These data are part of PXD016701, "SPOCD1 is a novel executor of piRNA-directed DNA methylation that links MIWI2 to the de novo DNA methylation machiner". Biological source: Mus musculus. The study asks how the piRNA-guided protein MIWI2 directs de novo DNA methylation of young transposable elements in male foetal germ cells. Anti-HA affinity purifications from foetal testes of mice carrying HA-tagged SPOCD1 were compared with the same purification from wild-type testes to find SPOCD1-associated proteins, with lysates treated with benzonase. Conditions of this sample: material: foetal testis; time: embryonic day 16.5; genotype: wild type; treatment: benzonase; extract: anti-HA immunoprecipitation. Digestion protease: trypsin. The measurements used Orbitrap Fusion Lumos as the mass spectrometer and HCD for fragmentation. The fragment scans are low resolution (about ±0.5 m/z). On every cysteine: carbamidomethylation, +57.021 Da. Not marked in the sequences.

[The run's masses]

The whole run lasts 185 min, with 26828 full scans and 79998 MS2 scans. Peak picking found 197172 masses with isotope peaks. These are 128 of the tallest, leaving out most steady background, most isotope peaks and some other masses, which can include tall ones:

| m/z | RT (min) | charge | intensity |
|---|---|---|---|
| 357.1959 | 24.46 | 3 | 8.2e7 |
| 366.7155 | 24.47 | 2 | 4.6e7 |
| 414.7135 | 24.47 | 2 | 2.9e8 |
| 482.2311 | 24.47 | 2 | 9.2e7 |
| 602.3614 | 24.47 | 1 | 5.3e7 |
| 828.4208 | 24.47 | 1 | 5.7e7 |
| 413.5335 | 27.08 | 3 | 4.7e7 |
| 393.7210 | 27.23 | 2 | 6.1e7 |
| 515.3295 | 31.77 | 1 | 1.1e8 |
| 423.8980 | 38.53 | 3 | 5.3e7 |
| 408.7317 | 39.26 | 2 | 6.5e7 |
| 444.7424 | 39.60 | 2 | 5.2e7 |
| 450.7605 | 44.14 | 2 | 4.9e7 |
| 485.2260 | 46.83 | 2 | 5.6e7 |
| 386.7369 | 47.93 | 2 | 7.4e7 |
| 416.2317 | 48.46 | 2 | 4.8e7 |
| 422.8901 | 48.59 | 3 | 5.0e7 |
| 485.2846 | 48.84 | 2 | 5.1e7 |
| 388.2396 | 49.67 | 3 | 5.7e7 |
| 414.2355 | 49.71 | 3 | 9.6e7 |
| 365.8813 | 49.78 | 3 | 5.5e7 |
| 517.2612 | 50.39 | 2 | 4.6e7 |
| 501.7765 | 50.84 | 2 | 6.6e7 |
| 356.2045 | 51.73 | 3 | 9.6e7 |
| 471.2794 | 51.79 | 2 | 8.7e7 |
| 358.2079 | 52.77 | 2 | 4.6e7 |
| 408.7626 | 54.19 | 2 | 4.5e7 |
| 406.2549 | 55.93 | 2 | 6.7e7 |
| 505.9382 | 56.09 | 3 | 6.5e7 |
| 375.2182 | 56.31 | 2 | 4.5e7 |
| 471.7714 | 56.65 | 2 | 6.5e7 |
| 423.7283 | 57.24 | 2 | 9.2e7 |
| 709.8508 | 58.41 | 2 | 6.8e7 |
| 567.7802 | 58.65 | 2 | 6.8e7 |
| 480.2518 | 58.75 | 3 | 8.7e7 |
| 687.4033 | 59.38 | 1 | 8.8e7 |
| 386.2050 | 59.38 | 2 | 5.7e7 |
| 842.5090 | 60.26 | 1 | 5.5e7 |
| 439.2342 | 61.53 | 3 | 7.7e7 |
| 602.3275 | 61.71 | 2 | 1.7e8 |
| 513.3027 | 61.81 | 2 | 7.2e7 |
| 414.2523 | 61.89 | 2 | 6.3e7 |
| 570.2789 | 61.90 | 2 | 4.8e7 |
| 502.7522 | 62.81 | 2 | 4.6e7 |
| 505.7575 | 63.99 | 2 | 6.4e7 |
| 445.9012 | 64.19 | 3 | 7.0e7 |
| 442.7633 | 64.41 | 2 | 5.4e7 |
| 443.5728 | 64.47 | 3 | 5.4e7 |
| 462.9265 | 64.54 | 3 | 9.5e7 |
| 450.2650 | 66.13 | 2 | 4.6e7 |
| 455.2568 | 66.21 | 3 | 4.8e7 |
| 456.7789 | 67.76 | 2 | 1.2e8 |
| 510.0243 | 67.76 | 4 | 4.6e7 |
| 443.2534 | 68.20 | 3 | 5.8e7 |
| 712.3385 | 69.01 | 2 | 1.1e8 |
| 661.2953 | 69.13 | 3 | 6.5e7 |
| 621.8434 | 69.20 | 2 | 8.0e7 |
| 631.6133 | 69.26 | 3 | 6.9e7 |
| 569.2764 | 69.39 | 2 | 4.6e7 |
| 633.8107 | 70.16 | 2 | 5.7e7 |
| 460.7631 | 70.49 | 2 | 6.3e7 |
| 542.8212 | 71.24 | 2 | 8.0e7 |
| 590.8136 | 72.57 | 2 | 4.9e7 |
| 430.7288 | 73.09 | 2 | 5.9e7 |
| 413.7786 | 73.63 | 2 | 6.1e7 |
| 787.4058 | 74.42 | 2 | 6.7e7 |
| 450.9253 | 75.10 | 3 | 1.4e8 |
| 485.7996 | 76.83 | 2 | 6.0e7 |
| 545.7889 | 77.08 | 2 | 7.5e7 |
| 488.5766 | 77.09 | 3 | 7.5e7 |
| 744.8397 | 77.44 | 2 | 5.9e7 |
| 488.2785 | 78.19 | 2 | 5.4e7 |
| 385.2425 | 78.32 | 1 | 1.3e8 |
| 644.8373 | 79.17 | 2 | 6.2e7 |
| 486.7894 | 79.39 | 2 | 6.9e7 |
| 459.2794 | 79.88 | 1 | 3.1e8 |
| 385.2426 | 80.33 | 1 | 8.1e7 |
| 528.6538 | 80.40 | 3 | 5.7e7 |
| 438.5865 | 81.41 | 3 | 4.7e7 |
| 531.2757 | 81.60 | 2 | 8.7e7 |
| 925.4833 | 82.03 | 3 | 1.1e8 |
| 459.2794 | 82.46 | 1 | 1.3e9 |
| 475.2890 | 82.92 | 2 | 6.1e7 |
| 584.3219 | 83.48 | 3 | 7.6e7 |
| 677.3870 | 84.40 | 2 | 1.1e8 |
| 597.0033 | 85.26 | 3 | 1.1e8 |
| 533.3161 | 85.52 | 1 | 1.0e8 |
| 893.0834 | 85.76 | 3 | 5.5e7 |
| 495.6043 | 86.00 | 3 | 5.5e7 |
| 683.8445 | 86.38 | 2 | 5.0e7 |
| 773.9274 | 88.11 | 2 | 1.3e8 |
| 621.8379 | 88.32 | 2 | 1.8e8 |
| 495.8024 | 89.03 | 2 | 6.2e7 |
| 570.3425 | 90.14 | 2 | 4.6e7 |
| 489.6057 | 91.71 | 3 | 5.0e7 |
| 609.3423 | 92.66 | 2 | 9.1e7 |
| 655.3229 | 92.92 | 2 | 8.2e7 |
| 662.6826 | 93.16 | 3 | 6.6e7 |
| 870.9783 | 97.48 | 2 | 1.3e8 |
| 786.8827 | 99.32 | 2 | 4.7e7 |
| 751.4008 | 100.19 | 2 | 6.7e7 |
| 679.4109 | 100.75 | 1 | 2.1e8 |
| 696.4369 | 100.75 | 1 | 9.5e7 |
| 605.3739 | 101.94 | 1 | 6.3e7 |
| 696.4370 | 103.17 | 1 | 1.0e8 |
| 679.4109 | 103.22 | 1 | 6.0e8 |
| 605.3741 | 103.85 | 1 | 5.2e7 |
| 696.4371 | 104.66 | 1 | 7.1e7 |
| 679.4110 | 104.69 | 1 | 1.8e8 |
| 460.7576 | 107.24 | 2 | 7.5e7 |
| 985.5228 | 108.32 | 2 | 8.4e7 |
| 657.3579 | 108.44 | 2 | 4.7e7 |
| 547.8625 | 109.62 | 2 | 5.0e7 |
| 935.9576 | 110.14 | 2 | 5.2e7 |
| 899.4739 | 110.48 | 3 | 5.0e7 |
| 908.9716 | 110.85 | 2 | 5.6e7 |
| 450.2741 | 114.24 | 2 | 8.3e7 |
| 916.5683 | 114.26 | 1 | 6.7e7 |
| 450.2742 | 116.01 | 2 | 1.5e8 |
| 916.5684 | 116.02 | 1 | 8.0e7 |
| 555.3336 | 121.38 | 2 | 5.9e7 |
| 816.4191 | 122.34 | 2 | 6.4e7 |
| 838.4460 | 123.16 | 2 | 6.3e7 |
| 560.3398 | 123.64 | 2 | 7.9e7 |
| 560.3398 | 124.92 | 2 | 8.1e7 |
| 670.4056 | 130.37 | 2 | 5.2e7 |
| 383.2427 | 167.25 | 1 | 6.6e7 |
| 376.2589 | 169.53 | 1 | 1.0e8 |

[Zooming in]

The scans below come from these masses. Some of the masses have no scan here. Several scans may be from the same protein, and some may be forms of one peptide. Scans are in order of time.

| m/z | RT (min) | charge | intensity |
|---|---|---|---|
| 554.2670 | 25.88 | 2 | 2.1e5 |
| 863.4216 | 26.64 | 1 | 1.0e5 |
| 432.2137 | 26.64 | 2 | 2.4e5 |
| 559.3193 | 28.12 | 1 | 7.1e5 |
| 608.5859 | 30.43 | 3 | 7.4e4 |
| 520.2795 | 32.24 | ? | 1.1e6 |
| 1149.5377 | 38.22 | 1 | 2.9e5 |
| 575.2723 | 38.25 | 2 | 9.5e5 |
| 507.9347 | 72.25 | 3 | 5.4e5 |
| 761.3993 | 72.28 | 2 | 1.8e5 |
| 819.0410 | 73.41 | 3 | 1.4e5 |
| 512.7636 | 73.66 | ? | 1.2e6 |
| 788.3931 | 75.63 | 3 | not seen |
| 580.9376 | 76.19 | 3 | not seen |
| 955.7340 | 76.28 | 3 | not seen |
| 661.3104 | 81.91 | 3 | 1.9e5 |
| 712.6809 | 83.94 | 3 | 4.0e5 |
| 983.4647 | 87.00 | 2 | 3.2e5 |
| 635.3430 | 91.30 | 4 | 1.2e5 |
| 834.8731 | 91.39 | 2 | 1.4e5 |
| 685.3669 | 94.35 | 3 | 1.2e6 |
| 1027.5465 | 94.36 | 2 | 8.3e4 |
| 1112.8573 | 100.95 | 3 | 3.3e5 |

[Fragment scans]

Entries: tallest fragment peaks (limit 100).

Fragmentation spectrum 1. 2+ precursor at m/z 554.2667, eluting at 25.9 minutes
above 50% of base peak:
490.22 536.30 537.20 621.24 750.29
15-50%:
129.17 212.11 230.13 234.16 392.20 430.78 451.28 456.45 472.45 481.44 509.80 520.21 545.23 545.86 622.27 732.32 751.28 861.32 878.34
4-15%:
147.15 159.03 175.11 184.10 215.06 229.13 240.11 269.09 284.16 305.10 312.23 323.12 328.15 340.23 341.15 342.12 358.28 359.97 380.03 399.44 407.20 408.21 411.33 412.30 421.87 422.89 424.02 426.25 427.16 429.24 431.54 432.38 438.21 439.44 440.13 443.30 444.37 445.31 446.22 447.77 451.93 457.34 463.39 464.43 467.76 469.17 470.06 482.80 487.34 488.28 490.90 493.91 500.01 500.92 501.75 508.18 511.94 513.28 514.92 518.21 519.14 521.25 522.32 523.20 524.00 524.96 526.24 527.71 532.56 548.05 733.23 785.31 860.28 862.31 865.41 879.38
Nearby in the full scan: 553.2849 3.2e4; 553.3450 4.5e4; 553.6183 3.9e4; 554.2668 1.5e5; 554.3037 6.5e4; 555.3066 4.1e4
Annotation: y1 147.15; y2 234.16; y3 305.10; y4 392.20; y6 520.21; y7 621.24; y8 750.29; y9 878.34; y10²⁺ 490.22; b3 230.13; b4 358.28; y8-H2O 732.32; y9-H2O 860.28; y9-NH3 861.32; b3-H2O 212.11; b5-H2O 469.17; b9-H2O 785.31; parent-H2O²⁺ 545.23; y6 M+1 521.25; y7 M+1 622.27; y8 M+1 751.28; y9-NH3 M+1 862.31; y9 M+1 879.38
Sequences that fit: {"AGTQETGASASK": "99%"}
Protein: Spermatogenesis associated, serine-rich 2-like (Spats2l, E9PVQ3)

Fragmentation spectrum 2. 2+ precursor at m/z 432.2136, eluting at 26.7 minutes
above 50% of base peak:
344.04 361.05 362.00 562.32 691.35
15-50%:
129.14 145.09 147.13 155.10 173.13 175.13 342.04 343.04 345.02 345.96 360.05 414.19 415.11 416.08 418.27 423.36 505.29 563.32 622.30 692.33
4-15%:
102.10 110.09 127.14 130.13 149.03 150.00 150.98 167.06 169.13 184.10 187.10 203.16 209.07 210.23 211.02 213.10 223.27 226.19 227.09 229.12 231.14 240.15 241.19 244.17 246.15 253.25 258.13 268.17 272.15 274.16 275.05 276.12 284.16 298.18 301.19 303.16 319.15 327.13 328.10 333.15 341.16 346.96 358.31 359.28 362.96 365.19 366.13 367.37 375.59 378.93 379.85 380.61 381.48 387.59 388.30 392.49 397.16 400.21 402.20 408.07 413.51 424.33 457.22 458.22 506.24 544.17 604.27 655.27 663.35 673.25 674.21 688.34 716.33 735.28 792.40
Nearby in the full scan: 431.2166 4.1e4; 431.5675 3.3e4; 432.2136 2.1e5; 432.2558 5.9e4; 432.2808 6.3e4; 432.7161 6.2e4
Annotation: y1 175.13; y3 361.05; y4 418.27; y5 505.29; y6 562.32; y7 691.35; y8 792.40; b2 173.13; b4 359.28; y4-H2O 400.21; b2-H2O 155.10; b3-H2O 284.16; b4-H2O 341.16; a2 145.09; y2 or a3 274.16; parent-H2O²⁺ 423.36; y5 M+1 506.24; y6 M+1 563.32; y7 M+1 692.33
Sequences that fit: {"ATEGSGSVR": "99%"}
Protein: E3 UFM1-protein ligase 1 (Ufl1, Q8CCJ3)

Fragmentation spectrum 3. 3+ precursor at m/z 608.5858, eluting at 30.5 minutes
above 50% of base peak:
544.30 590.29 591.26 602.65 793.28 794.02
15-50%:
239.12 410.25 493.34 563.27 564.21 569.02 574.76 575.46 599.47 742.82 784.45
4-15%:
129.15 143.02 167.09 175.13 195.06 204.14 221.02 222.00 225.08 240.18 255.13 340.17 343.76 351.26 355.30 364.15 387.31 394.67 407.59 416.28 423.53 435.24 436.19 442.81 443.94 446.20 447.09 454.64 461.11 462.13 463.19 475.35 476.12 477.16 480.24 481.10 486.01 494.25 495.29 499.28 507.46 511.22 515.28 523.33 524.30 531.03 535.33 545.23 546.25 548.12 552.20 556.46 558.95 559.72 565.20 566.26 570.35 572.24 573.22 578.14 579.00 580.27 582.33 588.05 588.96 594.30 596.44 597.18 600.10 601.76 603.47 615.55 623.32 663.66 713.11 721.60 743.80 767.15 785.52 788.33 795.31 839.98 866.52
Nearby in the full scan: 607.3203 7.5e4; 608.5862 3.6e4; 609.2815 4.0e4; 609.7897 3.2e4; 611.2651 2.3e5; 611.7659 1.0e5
Annotation: y2 204.14; y3 364.15; y4 493.34; y6 767.15; y12²⁺ 742.82; y13²⁺ 793.28; b2 239.12; b3 340.17; y1-H2O 129.15; b2-H2O 221.02; parent-H2O³⁺ 602.65; y4 M+1 494.25
Sequences that fit: {"THTGERPYDCNECGK": "99%"}
Protein: Zinc finger protein 436 (Znf436, Q8BPP0)

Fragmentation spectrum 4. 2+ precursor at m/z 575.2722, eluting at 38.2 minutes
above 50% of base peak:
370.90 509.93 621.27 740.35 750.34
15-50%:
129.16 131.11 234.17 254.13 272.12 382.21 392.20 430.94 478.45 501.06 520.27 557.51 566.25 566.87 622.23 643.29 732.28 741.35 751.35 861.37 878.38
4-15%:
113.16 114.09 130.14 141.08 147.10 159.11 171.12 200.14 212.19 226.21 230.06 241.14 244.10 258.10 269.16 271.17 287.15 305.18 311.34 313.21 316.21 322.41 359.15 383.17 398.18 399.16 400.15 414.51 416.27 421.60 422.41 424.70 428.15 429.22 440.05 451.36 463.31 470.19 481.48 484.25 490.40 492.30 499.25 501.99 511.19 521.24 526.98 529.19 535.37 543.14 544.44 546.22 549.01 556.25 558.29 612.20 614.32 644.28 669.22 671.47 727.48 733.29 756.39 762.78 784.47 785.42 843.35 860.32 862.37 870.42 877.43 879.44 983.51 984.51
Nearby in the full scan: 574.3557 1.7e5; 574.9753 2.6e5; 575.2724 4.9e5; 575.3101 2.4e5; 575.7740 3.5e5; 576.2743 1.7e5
Relative to scan 1, the neutral mass is about 42.01 Da heavier. Recurring here: scan 1's y1, y2, y3, y4, y6, y7, y8 and y9. Moved by the same mass: scan 1's b3 to 272.12, b4 to 400.15.
Annotation: y1 147.10; y2 234.17; y3 305.18; y4 392.20; y5 463.31; y6 520.27; y7 621.27; y8 750.34; y9 878.38; b1 114.09; b2 171.12; b3 272.12; b4 400.15; b5 529.19; y1-H2O 129.16; y3-H2O 287.15; y9-NH3 861.37; b3-H2O 254.13; b4-H2O 382.21; b5-H2O 511.19; b6-H2O 612.20; b7-H2O 669.22; b8-H2O 740.35; a3 244.10; parent-H2O²⁺ 566.25; y6 M+1 521.24; y7 M+1 622.23; b8-H2O M+1 741.35; y8 M+1 751.35; y9-NH3 M+1 862.37; y9 M+1 879.44
Sequences that fit: {"[Acetyl]-AGTQETGASASK": "99%"}
Protein: Spermatogenesis associated, serine-rich 2-like (Spats2l, E9PVQ3)

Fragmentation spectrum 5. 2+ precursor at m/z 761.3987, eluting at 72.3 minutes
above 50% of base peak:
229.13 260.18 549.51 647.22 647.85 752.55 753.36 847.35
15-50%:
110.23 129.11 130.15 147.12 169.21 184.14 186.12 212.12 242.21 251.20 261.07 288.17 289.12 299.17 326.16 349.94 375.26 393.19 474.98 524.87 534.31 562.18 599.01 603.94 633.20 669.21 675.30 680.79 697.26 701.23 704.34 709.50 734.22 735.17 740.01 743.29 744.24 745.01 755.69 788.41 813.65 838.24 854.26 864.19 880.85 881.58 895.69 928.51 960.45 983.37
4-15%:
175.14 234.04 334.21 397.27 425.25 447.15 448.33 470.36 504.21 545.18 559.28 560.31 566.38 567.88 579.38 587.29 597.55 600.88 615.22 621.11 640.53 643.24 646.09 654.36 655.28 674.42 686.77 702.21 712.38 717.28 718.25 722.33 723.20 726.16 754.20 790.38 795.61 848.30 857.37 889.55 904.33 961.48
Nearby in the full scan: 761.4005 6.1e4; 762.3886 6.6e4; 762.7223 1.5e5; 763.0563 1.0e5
Annotation: y1 147.12; y2 260.18; y3 375.26; y4 504.21; y5 633.20; y6 734.22; y7 847.35; y8 960.45; y9²⁺ 549.51; y11²⁺ 647.22; y12²⁺ 704.34; b2 229.13; b3 326.16; b4 425.25; b5 562.18; b6 675.30; b7 788.41; y1-H2O 129.11; y5-H2O 615.22; y6-NH3 717.28; b5-NH3 545.18; parent-H2O²⁺ 752.55; y6 M+1 735.17; y7 M+1 848.30; y8 M+1 961.48
Sequences that fit: {"NNPVHLITEEDLK": "99%"}
Protein: E3 UFM1-protein ligase 1 (Ufl1, Q8CCJ3)

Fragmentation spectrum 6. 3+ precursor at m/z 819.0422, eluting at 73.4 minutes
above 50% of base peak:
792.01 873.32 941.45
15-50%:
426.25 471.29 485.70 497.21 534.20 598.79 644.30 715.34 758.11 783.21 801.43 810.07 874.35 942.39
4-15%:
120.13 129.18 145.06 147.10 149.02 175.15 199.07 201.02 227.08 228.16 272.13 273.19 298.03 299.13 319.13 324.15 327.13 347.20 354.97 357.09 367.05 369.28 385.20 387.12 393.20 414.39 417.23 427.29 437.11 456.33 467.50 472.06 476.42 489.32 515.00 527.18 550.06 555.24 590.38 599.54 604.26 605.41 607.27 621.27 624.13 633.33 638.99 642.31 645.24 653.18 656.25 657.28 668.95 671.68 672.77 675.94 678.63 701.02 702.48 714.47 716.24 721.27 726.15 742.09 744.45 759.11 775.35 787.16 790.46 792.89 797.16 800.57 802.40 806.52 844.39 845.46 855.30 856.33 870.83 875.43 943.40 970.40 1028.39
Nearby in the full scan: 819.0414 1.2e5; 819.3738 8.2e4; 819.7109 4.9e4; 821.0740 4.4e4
Annotation: y1 175.15; y2 272.13; y3 369.28; y4 426.25; y5 497.21; y6 644.30; y7 715.34; y8 844.39; y9 941.45; y10 1028.39; y15²⁺ 792.01; b4 489.32; b8 873.32; b9 970.40; b9²⁺ 485.70; b10²⁺ 534.20; b11²⁺ 598.79; b13²⁺ 714.47; b14²⁺ 758.11; b16²⁺ 870.83; b8-H2O 855.30; y9²⁺ or b4-H2O 471.29; y8 M+1 845.46; b8 M+1 874.35; y9 M+1 942.39
Sequences that fit: {"FGQRPDGDPPECASPEAFAGPPR": "99%"}
Protein: SPOC domain-containing protein 1 (Spocd1, B1ASB6)

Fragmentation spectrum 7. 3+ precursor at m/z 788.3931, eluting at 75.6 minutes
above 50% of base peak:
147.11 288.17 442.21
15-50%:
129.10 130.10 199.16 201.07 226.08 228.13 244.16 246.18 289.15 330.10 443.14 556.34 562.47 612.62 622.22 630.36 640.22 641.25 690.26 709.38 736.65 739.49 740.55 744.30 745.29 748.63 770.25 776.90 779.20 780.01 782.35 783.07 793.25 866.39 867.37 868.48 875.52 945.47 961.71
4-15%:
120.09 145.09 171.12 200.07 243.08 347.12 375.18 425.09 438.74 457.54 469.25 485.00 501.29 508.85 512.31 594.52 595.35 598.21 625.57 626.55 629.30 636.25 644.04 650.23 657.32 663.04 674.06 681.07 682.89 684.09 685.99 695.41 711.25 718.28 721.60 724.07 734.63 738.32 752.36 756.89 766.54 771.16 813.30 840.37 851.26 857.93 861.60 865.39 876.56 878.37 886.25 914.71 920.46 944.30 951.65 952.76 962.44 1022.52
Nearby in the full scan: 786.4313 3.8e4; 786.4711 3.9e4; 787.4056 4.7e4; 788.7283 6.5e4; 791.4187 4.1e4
Annotation: y1 147.11; y2 246.18; y3 375.18; y5 630.36; y6 744.30; y7 875.52; y8 1022.52; y9²⁺ 562.47; y12²⁺ 748.63; y16²⁺ 961.71; b2 228.13; b4 442.21; b7 739.49; b8 868.48; b10²⁺ 556.34; b15²⁺ 867.37; b16²⁺ 945.47; y1-H2O 129.10; imm. F 120.09; b4 M+1 443.14; b7 M+1 740.55; y6 M+1 745.29; y7 M+1 876.56
Sequences that fit: {"ARVDPTVENEETFMNRVEVK": "99%"}
Protein: Mortality factor 4-like protein 1 (Morf4l1, P60762)

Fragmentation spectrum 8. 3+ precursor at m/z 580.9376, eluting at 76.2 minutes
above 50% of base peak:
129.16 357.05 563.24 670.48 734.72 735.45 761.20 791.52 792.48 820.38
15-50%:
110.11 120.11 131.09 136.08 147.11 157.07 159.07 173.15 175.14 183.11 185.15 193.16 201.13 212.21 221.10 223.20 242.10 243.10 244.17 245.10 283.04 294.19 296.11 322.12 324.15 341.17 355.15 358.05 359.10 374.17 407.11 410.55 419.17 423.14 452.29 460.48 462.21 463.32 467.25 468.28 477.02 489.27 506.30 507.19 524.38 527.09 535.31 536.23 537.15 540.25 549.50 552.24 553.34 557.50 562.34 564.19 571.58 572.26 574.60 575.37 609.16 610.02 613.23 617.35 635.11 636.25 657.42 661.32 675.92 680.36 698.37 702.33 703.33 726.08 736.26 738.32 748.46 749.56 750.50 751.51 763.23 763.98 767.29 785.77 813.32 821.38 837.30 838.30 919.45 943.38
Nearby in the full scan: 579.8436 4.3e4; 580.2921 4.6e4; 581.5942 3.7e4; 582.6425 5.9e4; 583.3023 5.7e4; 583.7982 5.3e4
Annotation: y1 147.11; y4 462.21; y6 636.25; y7 767.29; y12²⁺ 670.48; y13²⁺ 734.72; y14²⁺ 791.52; b2 159.07; b8²⁺ 423.14; y1-H2O 129.16; a2 131.09; a3 244.17
Sequences that fit: {"SALEDAEEKMSSEVSK with an M+1 precursor": "99%"}
Protein: Nesprin-2 (Syne2, Q6ZWQ0)

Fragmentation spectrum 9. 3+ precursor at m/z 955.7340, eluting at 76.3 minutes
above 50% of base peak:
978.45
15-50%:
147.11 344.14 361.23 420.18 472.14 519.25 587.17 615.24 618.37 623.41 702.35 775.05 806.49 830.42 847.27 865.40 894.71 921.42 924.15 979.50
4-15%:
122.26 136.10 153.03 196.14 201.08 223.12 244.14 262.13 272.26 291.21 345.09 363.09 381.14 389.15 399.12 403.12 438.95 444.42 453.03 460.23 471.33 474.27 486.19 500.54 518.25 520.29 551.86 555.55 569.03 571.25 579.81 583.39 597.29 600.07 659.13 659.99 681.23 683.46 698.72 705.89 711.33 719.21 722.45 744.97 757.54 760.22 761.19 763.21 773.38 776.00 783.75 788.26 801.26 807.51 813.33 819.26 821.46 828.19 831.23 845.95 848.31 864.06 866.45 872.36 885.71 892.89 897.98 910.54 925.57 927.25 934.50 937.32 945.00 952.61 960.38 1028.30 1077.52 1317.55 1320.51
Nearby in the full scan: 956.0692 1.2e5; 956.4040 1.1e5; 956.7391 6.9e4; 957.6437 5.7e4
Annotation: y3 363.09; y4 420.18; y5 519.25; y6 618.37; y8 806.49; y9 921.42; y10 978.45; y11 1077.52; y13 1320.51; y15²⁺ 775.05; b3 399.12; b4 486.19; b5 615.24; b7 865.40; b8 1028.30; b11 1317.55; b13²⁺ 773.38; b15²⁺ 894.71; b3-H2O 381.14; b5-H2O 597.29; b7-H2O 847.27; b6 or y7-NH3 702.35; imm. Y 136.10; y5 M+1 520.29; y8 M+1 807.51; b7-H2O M+1 848.31; b7 M+1 866.45; y10 M+1 979.50
Sequences that fit: {"CTHSESYYSSDPMDQVGDSTVVGTSR": "99%"}
Protein: Ribonuclease 3 (Drosha, Q5HZJ0)

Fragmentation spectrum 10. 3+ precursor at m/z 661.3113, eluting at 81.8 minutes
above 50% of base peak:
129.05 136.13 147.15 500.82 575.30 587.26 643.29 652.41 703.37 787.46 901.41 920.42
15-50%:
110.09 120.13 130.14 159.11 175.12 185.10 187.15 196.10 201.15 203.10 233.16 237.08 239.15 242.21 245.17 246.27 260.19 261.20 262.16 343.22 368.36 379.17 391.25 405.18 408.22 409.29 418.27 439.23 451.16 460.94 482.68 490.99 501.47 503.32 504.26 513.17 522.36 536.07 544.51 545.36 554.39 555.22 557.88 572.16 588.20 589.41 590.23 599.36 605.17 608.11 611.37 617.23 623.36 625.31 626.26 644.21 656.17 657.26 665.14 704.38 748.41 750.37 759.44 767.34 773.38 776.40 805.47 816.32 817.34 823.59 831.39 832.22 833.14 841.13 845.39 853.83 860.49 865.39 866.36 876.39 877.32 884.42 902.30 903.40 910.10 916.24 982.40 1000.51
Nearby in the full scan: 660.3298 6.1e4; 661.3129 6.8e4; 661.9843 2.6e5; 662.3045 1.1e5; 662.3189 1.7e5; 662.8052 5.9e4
Annotation: y1 175.12; y3 391.25; y4 504.26; y5 575.30; y6 703.37; y7 816.32; y8 903.40; y9 1000.51; y9²⁺ 500.82; b2 245.17; b3 408.22; b4 536.07; b5 665.14; b8 982.40; imm. Y 136.13
Sequences that fit: {"PM[Oxidation]YQETSEPSLQALESR": "99%"}
Protein: a variant or close relative of Aminoacyl tRNA synthase complex-interacting multifunctional protein 2 (Aimp2, Q8R010)

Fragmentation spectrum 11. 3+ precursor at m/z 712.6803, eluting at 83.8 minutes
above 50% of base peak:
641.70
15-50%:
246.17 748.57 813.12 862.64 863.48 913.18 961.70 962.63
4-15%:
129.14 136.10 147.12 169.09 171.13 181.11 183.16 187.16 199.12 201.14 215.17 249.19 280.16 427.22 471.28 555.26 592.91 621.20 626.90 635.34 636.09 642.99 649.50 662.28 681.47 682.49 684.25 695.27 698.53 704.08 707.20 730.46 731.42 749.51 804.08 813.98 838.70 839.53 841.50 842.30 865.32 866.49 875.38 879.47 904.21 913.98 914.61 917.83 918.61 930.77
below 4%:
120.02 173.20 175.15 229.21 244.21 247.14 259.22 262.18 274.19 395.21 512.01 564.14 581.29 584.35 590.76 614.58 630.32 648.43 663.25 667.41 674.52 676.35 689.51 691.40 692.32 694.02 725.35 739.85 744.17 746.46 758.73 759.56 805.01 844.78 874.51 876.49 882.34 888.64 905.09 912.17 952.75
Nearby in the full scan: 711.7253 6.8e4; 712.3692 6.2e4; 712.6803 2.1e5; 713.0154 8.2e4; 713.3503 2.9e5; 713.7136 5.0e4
Against scan 7, this peptide measures about 227.14 Da lighter. Shared peaks include scan 7's y1, y2, y12²⁺ and y16²⁺. Shifted by that mass: scan 7's b4 to 215.17 (b2 here).
Annotation: y1 147.12; y2 246.17; y12²⁺ 748.57; y13²⁺ 813.12; y14²⁺ 862.64; y15²⁺ 913.18; y16²⁺ 961.70; y16³⁺ 641.70; b2 215.17; y13-H2O²⁺ 804.08; a2 187.16; imm. F 120.02
Sequences that fit: {"VDPTVENEETFMNRVEVK": "99%"}
Protein: Mortality factor 4-like protein 1 (Morf4l1, P60762)

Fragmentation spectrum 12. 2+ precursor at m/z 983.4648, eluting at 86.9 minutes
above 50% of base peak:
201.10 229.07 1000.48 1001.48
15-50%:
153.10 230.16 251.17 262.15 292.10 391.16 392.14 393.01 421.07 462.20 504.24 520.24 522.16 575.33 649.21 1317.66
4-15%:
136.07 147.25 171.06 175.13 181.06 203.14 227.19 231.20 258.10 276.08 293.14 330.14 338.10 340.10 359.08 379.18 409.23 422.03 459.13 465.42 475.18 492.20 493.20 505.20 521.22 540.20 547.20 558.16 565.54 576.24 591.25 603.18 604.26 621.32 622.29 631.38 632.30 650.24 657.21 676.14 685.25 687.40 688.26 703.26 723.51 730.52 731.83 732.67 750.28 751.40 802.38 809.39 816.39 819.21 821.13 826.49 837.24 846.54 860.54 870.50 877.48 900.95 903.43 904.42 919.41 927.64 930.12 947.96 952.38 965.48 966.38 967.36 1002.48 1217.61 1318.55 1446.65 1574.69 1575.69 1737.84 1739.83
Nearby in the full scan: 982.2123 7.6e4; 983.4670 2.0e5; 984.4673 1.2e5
Relative to scan 10, the neutral mass is about 16.00 Da lighter. Recurring here: that scan's y1, y3, y4, y5, y6, y7, y8 and y9. Shifted by that mass: scan 10's b2 to 229.07, b3 to 392.14, b4 to 520.24, b5 to 649.21, b8 to 966.38.
Annotation: y1 175.13; y2 262.15; y3 391.16; y4 504.24; y5 575.33; y6 703.26; y7 816.39; y8 903.43; y9 1000.48; y12 1317.66; y13 1446.65; y14 1574.69; y15 1737.84; b2 229.07; b3 392.14; b4 520.24; b5 649.21; b6 750.28; b7 837.24; b8 966.38; b14 1575.69; y6-H2O 685.25; y15-H2O²⁺ 860.54; b7-H2O 819.21; a2 201.10; a4 492.20; a5 621.32; a7 809.39; imm. Y 136.07; y4 M+1 505.20; b4 M+1 521.22; y5 M+1 576.24; b5 M+1 650.24; b6 M+1 751.40; b8 M+1 967.36; y9 M+1 1001.48; y12 M+1 1318.55
Sequences that fit: {"PMYQETSEPSLQALESR": "99%"}
Protein: a variant or close relative of Aminoacyl tRNA synthase complex-interacting multifunctional protein 2 (Aimp2, Q8R010)

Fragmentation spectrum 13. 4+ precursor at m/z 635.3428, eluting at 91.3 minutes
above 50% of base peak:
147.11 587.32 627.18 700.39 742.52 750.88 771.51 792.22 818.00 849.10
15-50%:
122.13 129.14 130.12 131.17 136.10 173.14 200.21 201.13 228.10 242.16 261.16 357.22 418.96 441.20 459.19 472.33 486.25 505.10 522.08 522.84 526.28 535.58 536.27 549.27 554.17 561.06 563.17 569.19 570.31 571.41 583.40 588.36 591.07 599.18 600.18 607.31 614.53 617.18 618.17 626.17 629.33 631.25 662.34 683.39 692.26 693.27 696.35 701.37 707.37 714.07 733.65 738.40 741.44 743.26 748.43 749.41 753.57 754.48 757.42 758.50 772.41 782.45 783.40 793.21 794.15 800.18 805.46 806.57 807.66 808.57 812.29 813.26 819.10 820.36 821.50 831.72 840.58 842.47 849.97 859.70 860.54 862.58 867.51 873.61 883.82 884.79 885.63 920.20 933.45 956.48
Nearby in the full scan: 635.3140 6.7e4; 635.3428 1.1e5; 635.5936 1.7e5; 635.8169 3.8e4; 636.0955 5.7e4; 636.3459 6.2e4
Annotation: y1 147.11; y4 459.19; y5 587.32; y6 700.39; y7 771.51; y8 842.47; y9 956.48; y14²⁺ 743.26; b2 228.10; b3 357.22; b15²⁺ 742.52; b17²⁺ 849.10; b19²⁺ 920.20; y1-H2O 129.14; y2-H2O 242.16; a2 200.21; b16²⁺ or y15²⁺ 792.22; y5 M+1 588.36; y6 M+1 701.37; y7 M+1 772.41
Sequences that fit: {"NLEKGLGADGVDKDAVNAAIQQAIK": "99%"}
Protein: Cytoplasmic 60S subunit biogenesis factor ZNF622 (Znf622, Q91VY9)

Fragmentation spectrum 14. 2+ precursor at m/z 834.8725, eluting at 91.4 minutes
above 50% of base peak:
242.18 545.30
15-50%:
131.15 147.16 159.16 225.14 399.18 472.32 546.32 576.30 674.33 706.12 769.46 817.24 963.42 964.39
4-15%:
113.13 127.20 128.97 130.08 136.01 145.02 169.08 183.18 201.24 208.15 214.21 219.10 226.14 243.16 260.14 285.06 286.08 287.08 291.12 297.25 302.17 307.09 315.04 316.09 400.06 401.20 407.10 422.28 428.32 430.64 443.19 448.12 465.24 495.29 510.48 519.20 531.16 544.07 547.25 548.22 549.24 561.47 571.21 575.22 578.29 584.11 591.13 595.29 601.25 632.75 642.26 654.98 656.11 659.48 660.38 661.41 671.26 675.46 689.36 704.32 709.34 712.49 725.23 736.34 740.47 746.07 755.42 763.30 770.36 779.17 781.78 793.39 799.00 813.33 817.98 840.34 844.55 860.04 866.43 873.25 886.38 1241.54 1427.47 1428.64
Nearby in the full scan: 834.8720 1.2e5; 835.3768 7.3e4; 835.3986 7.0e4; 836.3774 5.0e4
Annotation: y1 147.16; y2 260.14; y4 448.12; y5 545.30; y6 674.33; y8 963.42; y10 1241.54; y11 1427.47; b2 242.18; b3 428.32; y1-NH3 130.08; y12-H2O²⁺ 769.46; b2-NH3 225.14; b5-NH3 689.36; a2 214.21; imm. Y 136.01; imm. W 159.16; y5 M+1 546.32; y6 M+1 675.46; y11 M+1 1428.64
Sequences that fit: {"IQWDYECEPGMIK": "99%"}
Protein: Kinetochore protein Spc24 (Spc24, Q9D083)

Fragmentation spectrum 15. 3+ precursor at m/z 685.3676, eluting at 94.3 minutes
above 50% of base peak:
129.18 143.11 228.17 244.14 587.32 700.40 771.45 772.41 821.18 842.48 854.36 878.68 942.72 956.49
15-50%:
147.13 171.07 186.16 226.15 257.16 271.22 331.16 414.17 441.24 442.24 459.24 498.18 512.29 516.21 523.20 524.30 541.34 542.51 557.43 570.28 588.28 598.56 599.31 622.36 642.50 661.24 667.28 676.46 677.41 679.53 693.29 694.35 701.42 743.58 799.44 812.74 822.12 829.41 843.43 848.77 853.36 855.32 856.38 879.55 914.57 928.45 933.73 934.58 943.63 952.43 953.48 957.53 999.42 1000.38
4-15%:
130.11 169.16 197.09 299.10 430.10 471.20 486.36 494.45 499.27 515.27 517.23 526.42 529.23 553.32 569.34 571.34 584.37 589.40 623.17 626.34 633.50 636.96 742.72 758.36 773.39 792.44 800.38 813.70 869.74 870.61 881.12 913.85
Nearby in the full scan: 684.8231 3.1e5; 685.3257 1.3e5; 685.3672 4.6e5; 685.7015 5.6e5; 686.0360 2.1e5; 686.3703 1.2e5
Against scan 13, this peptide measures about 484.26 Da lighter. The peaks in common include scan 13's y1, y4, y5, y6, y7, y8 and y9.
Annotation: y1 147.13; y3 331.16; y4 459.24; y5 587.32; y6 700.40; y7 771.45; y8 842.48; y9 956.49; y15²⁺ 792.44; y16²⁺ 821.18; y17²⁺ 878.68; y19²⁺ 942.72; b2 171.07; b3 228.17; b4 299.10; b5 414.17; b6 471.20; b7 570.28; b10 928.45; b11 999.42; b14²⁺ 642.50; y4-H2O 441.24; y5-H2O 569.34; b8-H2O 667.28; a2 143.11; y5 M+1 588.28; y6 M+1 701.42; y7 M+1 772.41; y8 M+1 843.43; y9 M+1 957.53
Sequences that fit: {"GLGADGVDKDAVNAAIQQAIK": "99%"}
Protein: Cytoplasmic 60S subunit biogenesis factor ZNF622 (Znf622, Q91VY9)

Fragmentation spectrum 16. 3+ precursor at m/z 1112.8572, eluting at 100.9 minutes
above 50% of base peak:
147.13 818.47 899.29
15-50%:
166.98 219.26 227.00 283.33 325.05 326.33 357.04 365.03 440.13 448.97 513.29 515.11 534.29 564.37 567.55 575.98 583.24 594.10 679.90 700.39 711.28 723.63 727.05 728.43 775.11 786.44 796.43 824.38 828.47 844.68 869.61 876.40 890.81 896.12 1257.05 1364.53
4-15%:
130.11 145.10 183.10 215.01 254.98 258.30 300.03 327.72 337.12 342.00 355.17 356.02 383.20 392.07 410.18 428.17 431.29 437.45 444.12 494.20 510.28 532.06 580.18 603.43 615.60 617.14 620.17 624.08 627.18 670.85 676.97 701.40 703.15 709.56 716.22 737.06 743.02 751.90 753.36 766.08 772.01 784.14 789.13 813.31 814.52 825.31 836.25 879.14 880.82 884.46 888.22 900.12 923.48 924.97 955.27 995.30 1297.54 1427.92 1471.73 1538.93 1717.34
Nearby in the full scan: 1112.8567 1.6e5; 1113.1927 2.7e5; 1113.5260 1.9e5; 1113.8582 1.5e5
Annotation: -
Sequences that fit: no peptide assigned

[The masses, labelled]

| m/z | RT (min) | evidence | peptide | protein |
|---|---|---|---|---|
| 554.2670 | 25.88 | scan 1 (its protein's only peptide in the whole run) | AGTQETGASASK | Spats2l (rests on one peptide) |
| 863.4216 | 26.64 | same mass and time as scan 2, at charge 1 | ATEGSGSVR | Ufl1 |
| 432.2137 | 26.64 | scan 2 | ATEGSGSVR | Ufl1 |
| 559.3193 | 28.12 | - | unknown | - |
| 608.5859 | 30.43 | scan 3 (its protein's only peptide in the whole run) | THTGERPYDCNECGK | Znf436 (rests on one peptide) |
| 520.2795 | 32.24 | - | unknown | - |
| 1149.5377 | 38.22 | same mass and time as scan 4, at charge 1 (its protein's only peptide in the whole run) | [Acetyl]-AGTQETGASASK | Spats2l (rests on one peptide) |
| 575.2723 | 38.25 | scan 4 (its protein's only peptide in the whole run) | [Acetyl]-AGTQETGASASK | Spats2l (rests on one peptide) |
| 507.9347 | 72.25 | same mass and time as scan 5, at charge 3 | NNPVHLITEEDLK | Ufl1 |
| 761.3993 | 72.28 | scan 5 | NNPVHLITEEDLK | Ufl1 |
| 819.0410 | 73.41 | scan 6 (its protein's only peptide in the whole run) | FGQRPDGDPPECASPEAFAGPPR | Spocd1 (rests on one peptide) |
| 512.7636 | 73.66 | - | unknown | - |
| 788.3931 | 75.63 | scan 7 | ARVDPTVENEETFMNRVEVK | Morf4l1 |
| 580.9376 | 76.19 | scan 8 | SALEDAEEKMSSEVSK with an M+1 precursor | Syne2 |
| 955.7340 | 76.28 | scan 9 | CTHSESYYSSDPMDQVGDSTVVGTSR | Drosha |
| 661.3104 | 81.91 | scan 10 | PM[Oxidation]YQETSEPSLQALESR | a variant or close relative of Aimp2 |
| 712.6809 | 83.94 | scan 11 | VDPTVENEETFMNRVEVK | Morf4l1 |
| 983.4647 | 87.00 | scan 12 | PMYQETSEPSLQALESR | a variant or close relative of Aimp2 |
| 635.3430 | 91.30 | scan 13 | NLEKGLGADGVDKDAVNAAIQQAIK | Znf622 |
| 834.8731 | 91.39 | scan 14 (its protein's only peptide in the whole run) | IQWDYECEPGMIK | Spc24 (rests on one peptide) |
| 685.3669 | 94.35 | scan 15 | GLGADGVDKDAVNAAIQQAIK | Znf622 |
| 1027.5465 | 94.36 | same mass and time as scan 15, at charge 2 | GLGADGVDKDAVNAAIQQAIK | Znf622 |
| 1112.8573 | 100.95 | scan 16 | unknown | - |

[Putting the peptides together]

- Scans 2 and 5: 2 peptides of E3 UFM1-protein ligase 1 (Ufl1, Q8CCJ3). These scans cover residues 390-402 and 425-433 of its 793 residues.
- Scans 7 and 11: 2 peptides of Mortality factor 4-like protein 1 (Morf4l1, P60762). These scans cover residues 177-196 of its 362 residues.
- Scans 13 and 15: 2 peptides of Cytoplasmic 60S subunit biogenesis factor ZNF622 (Znf622, Q91VY9). These scans cover residues 115-139 of its 476 residues.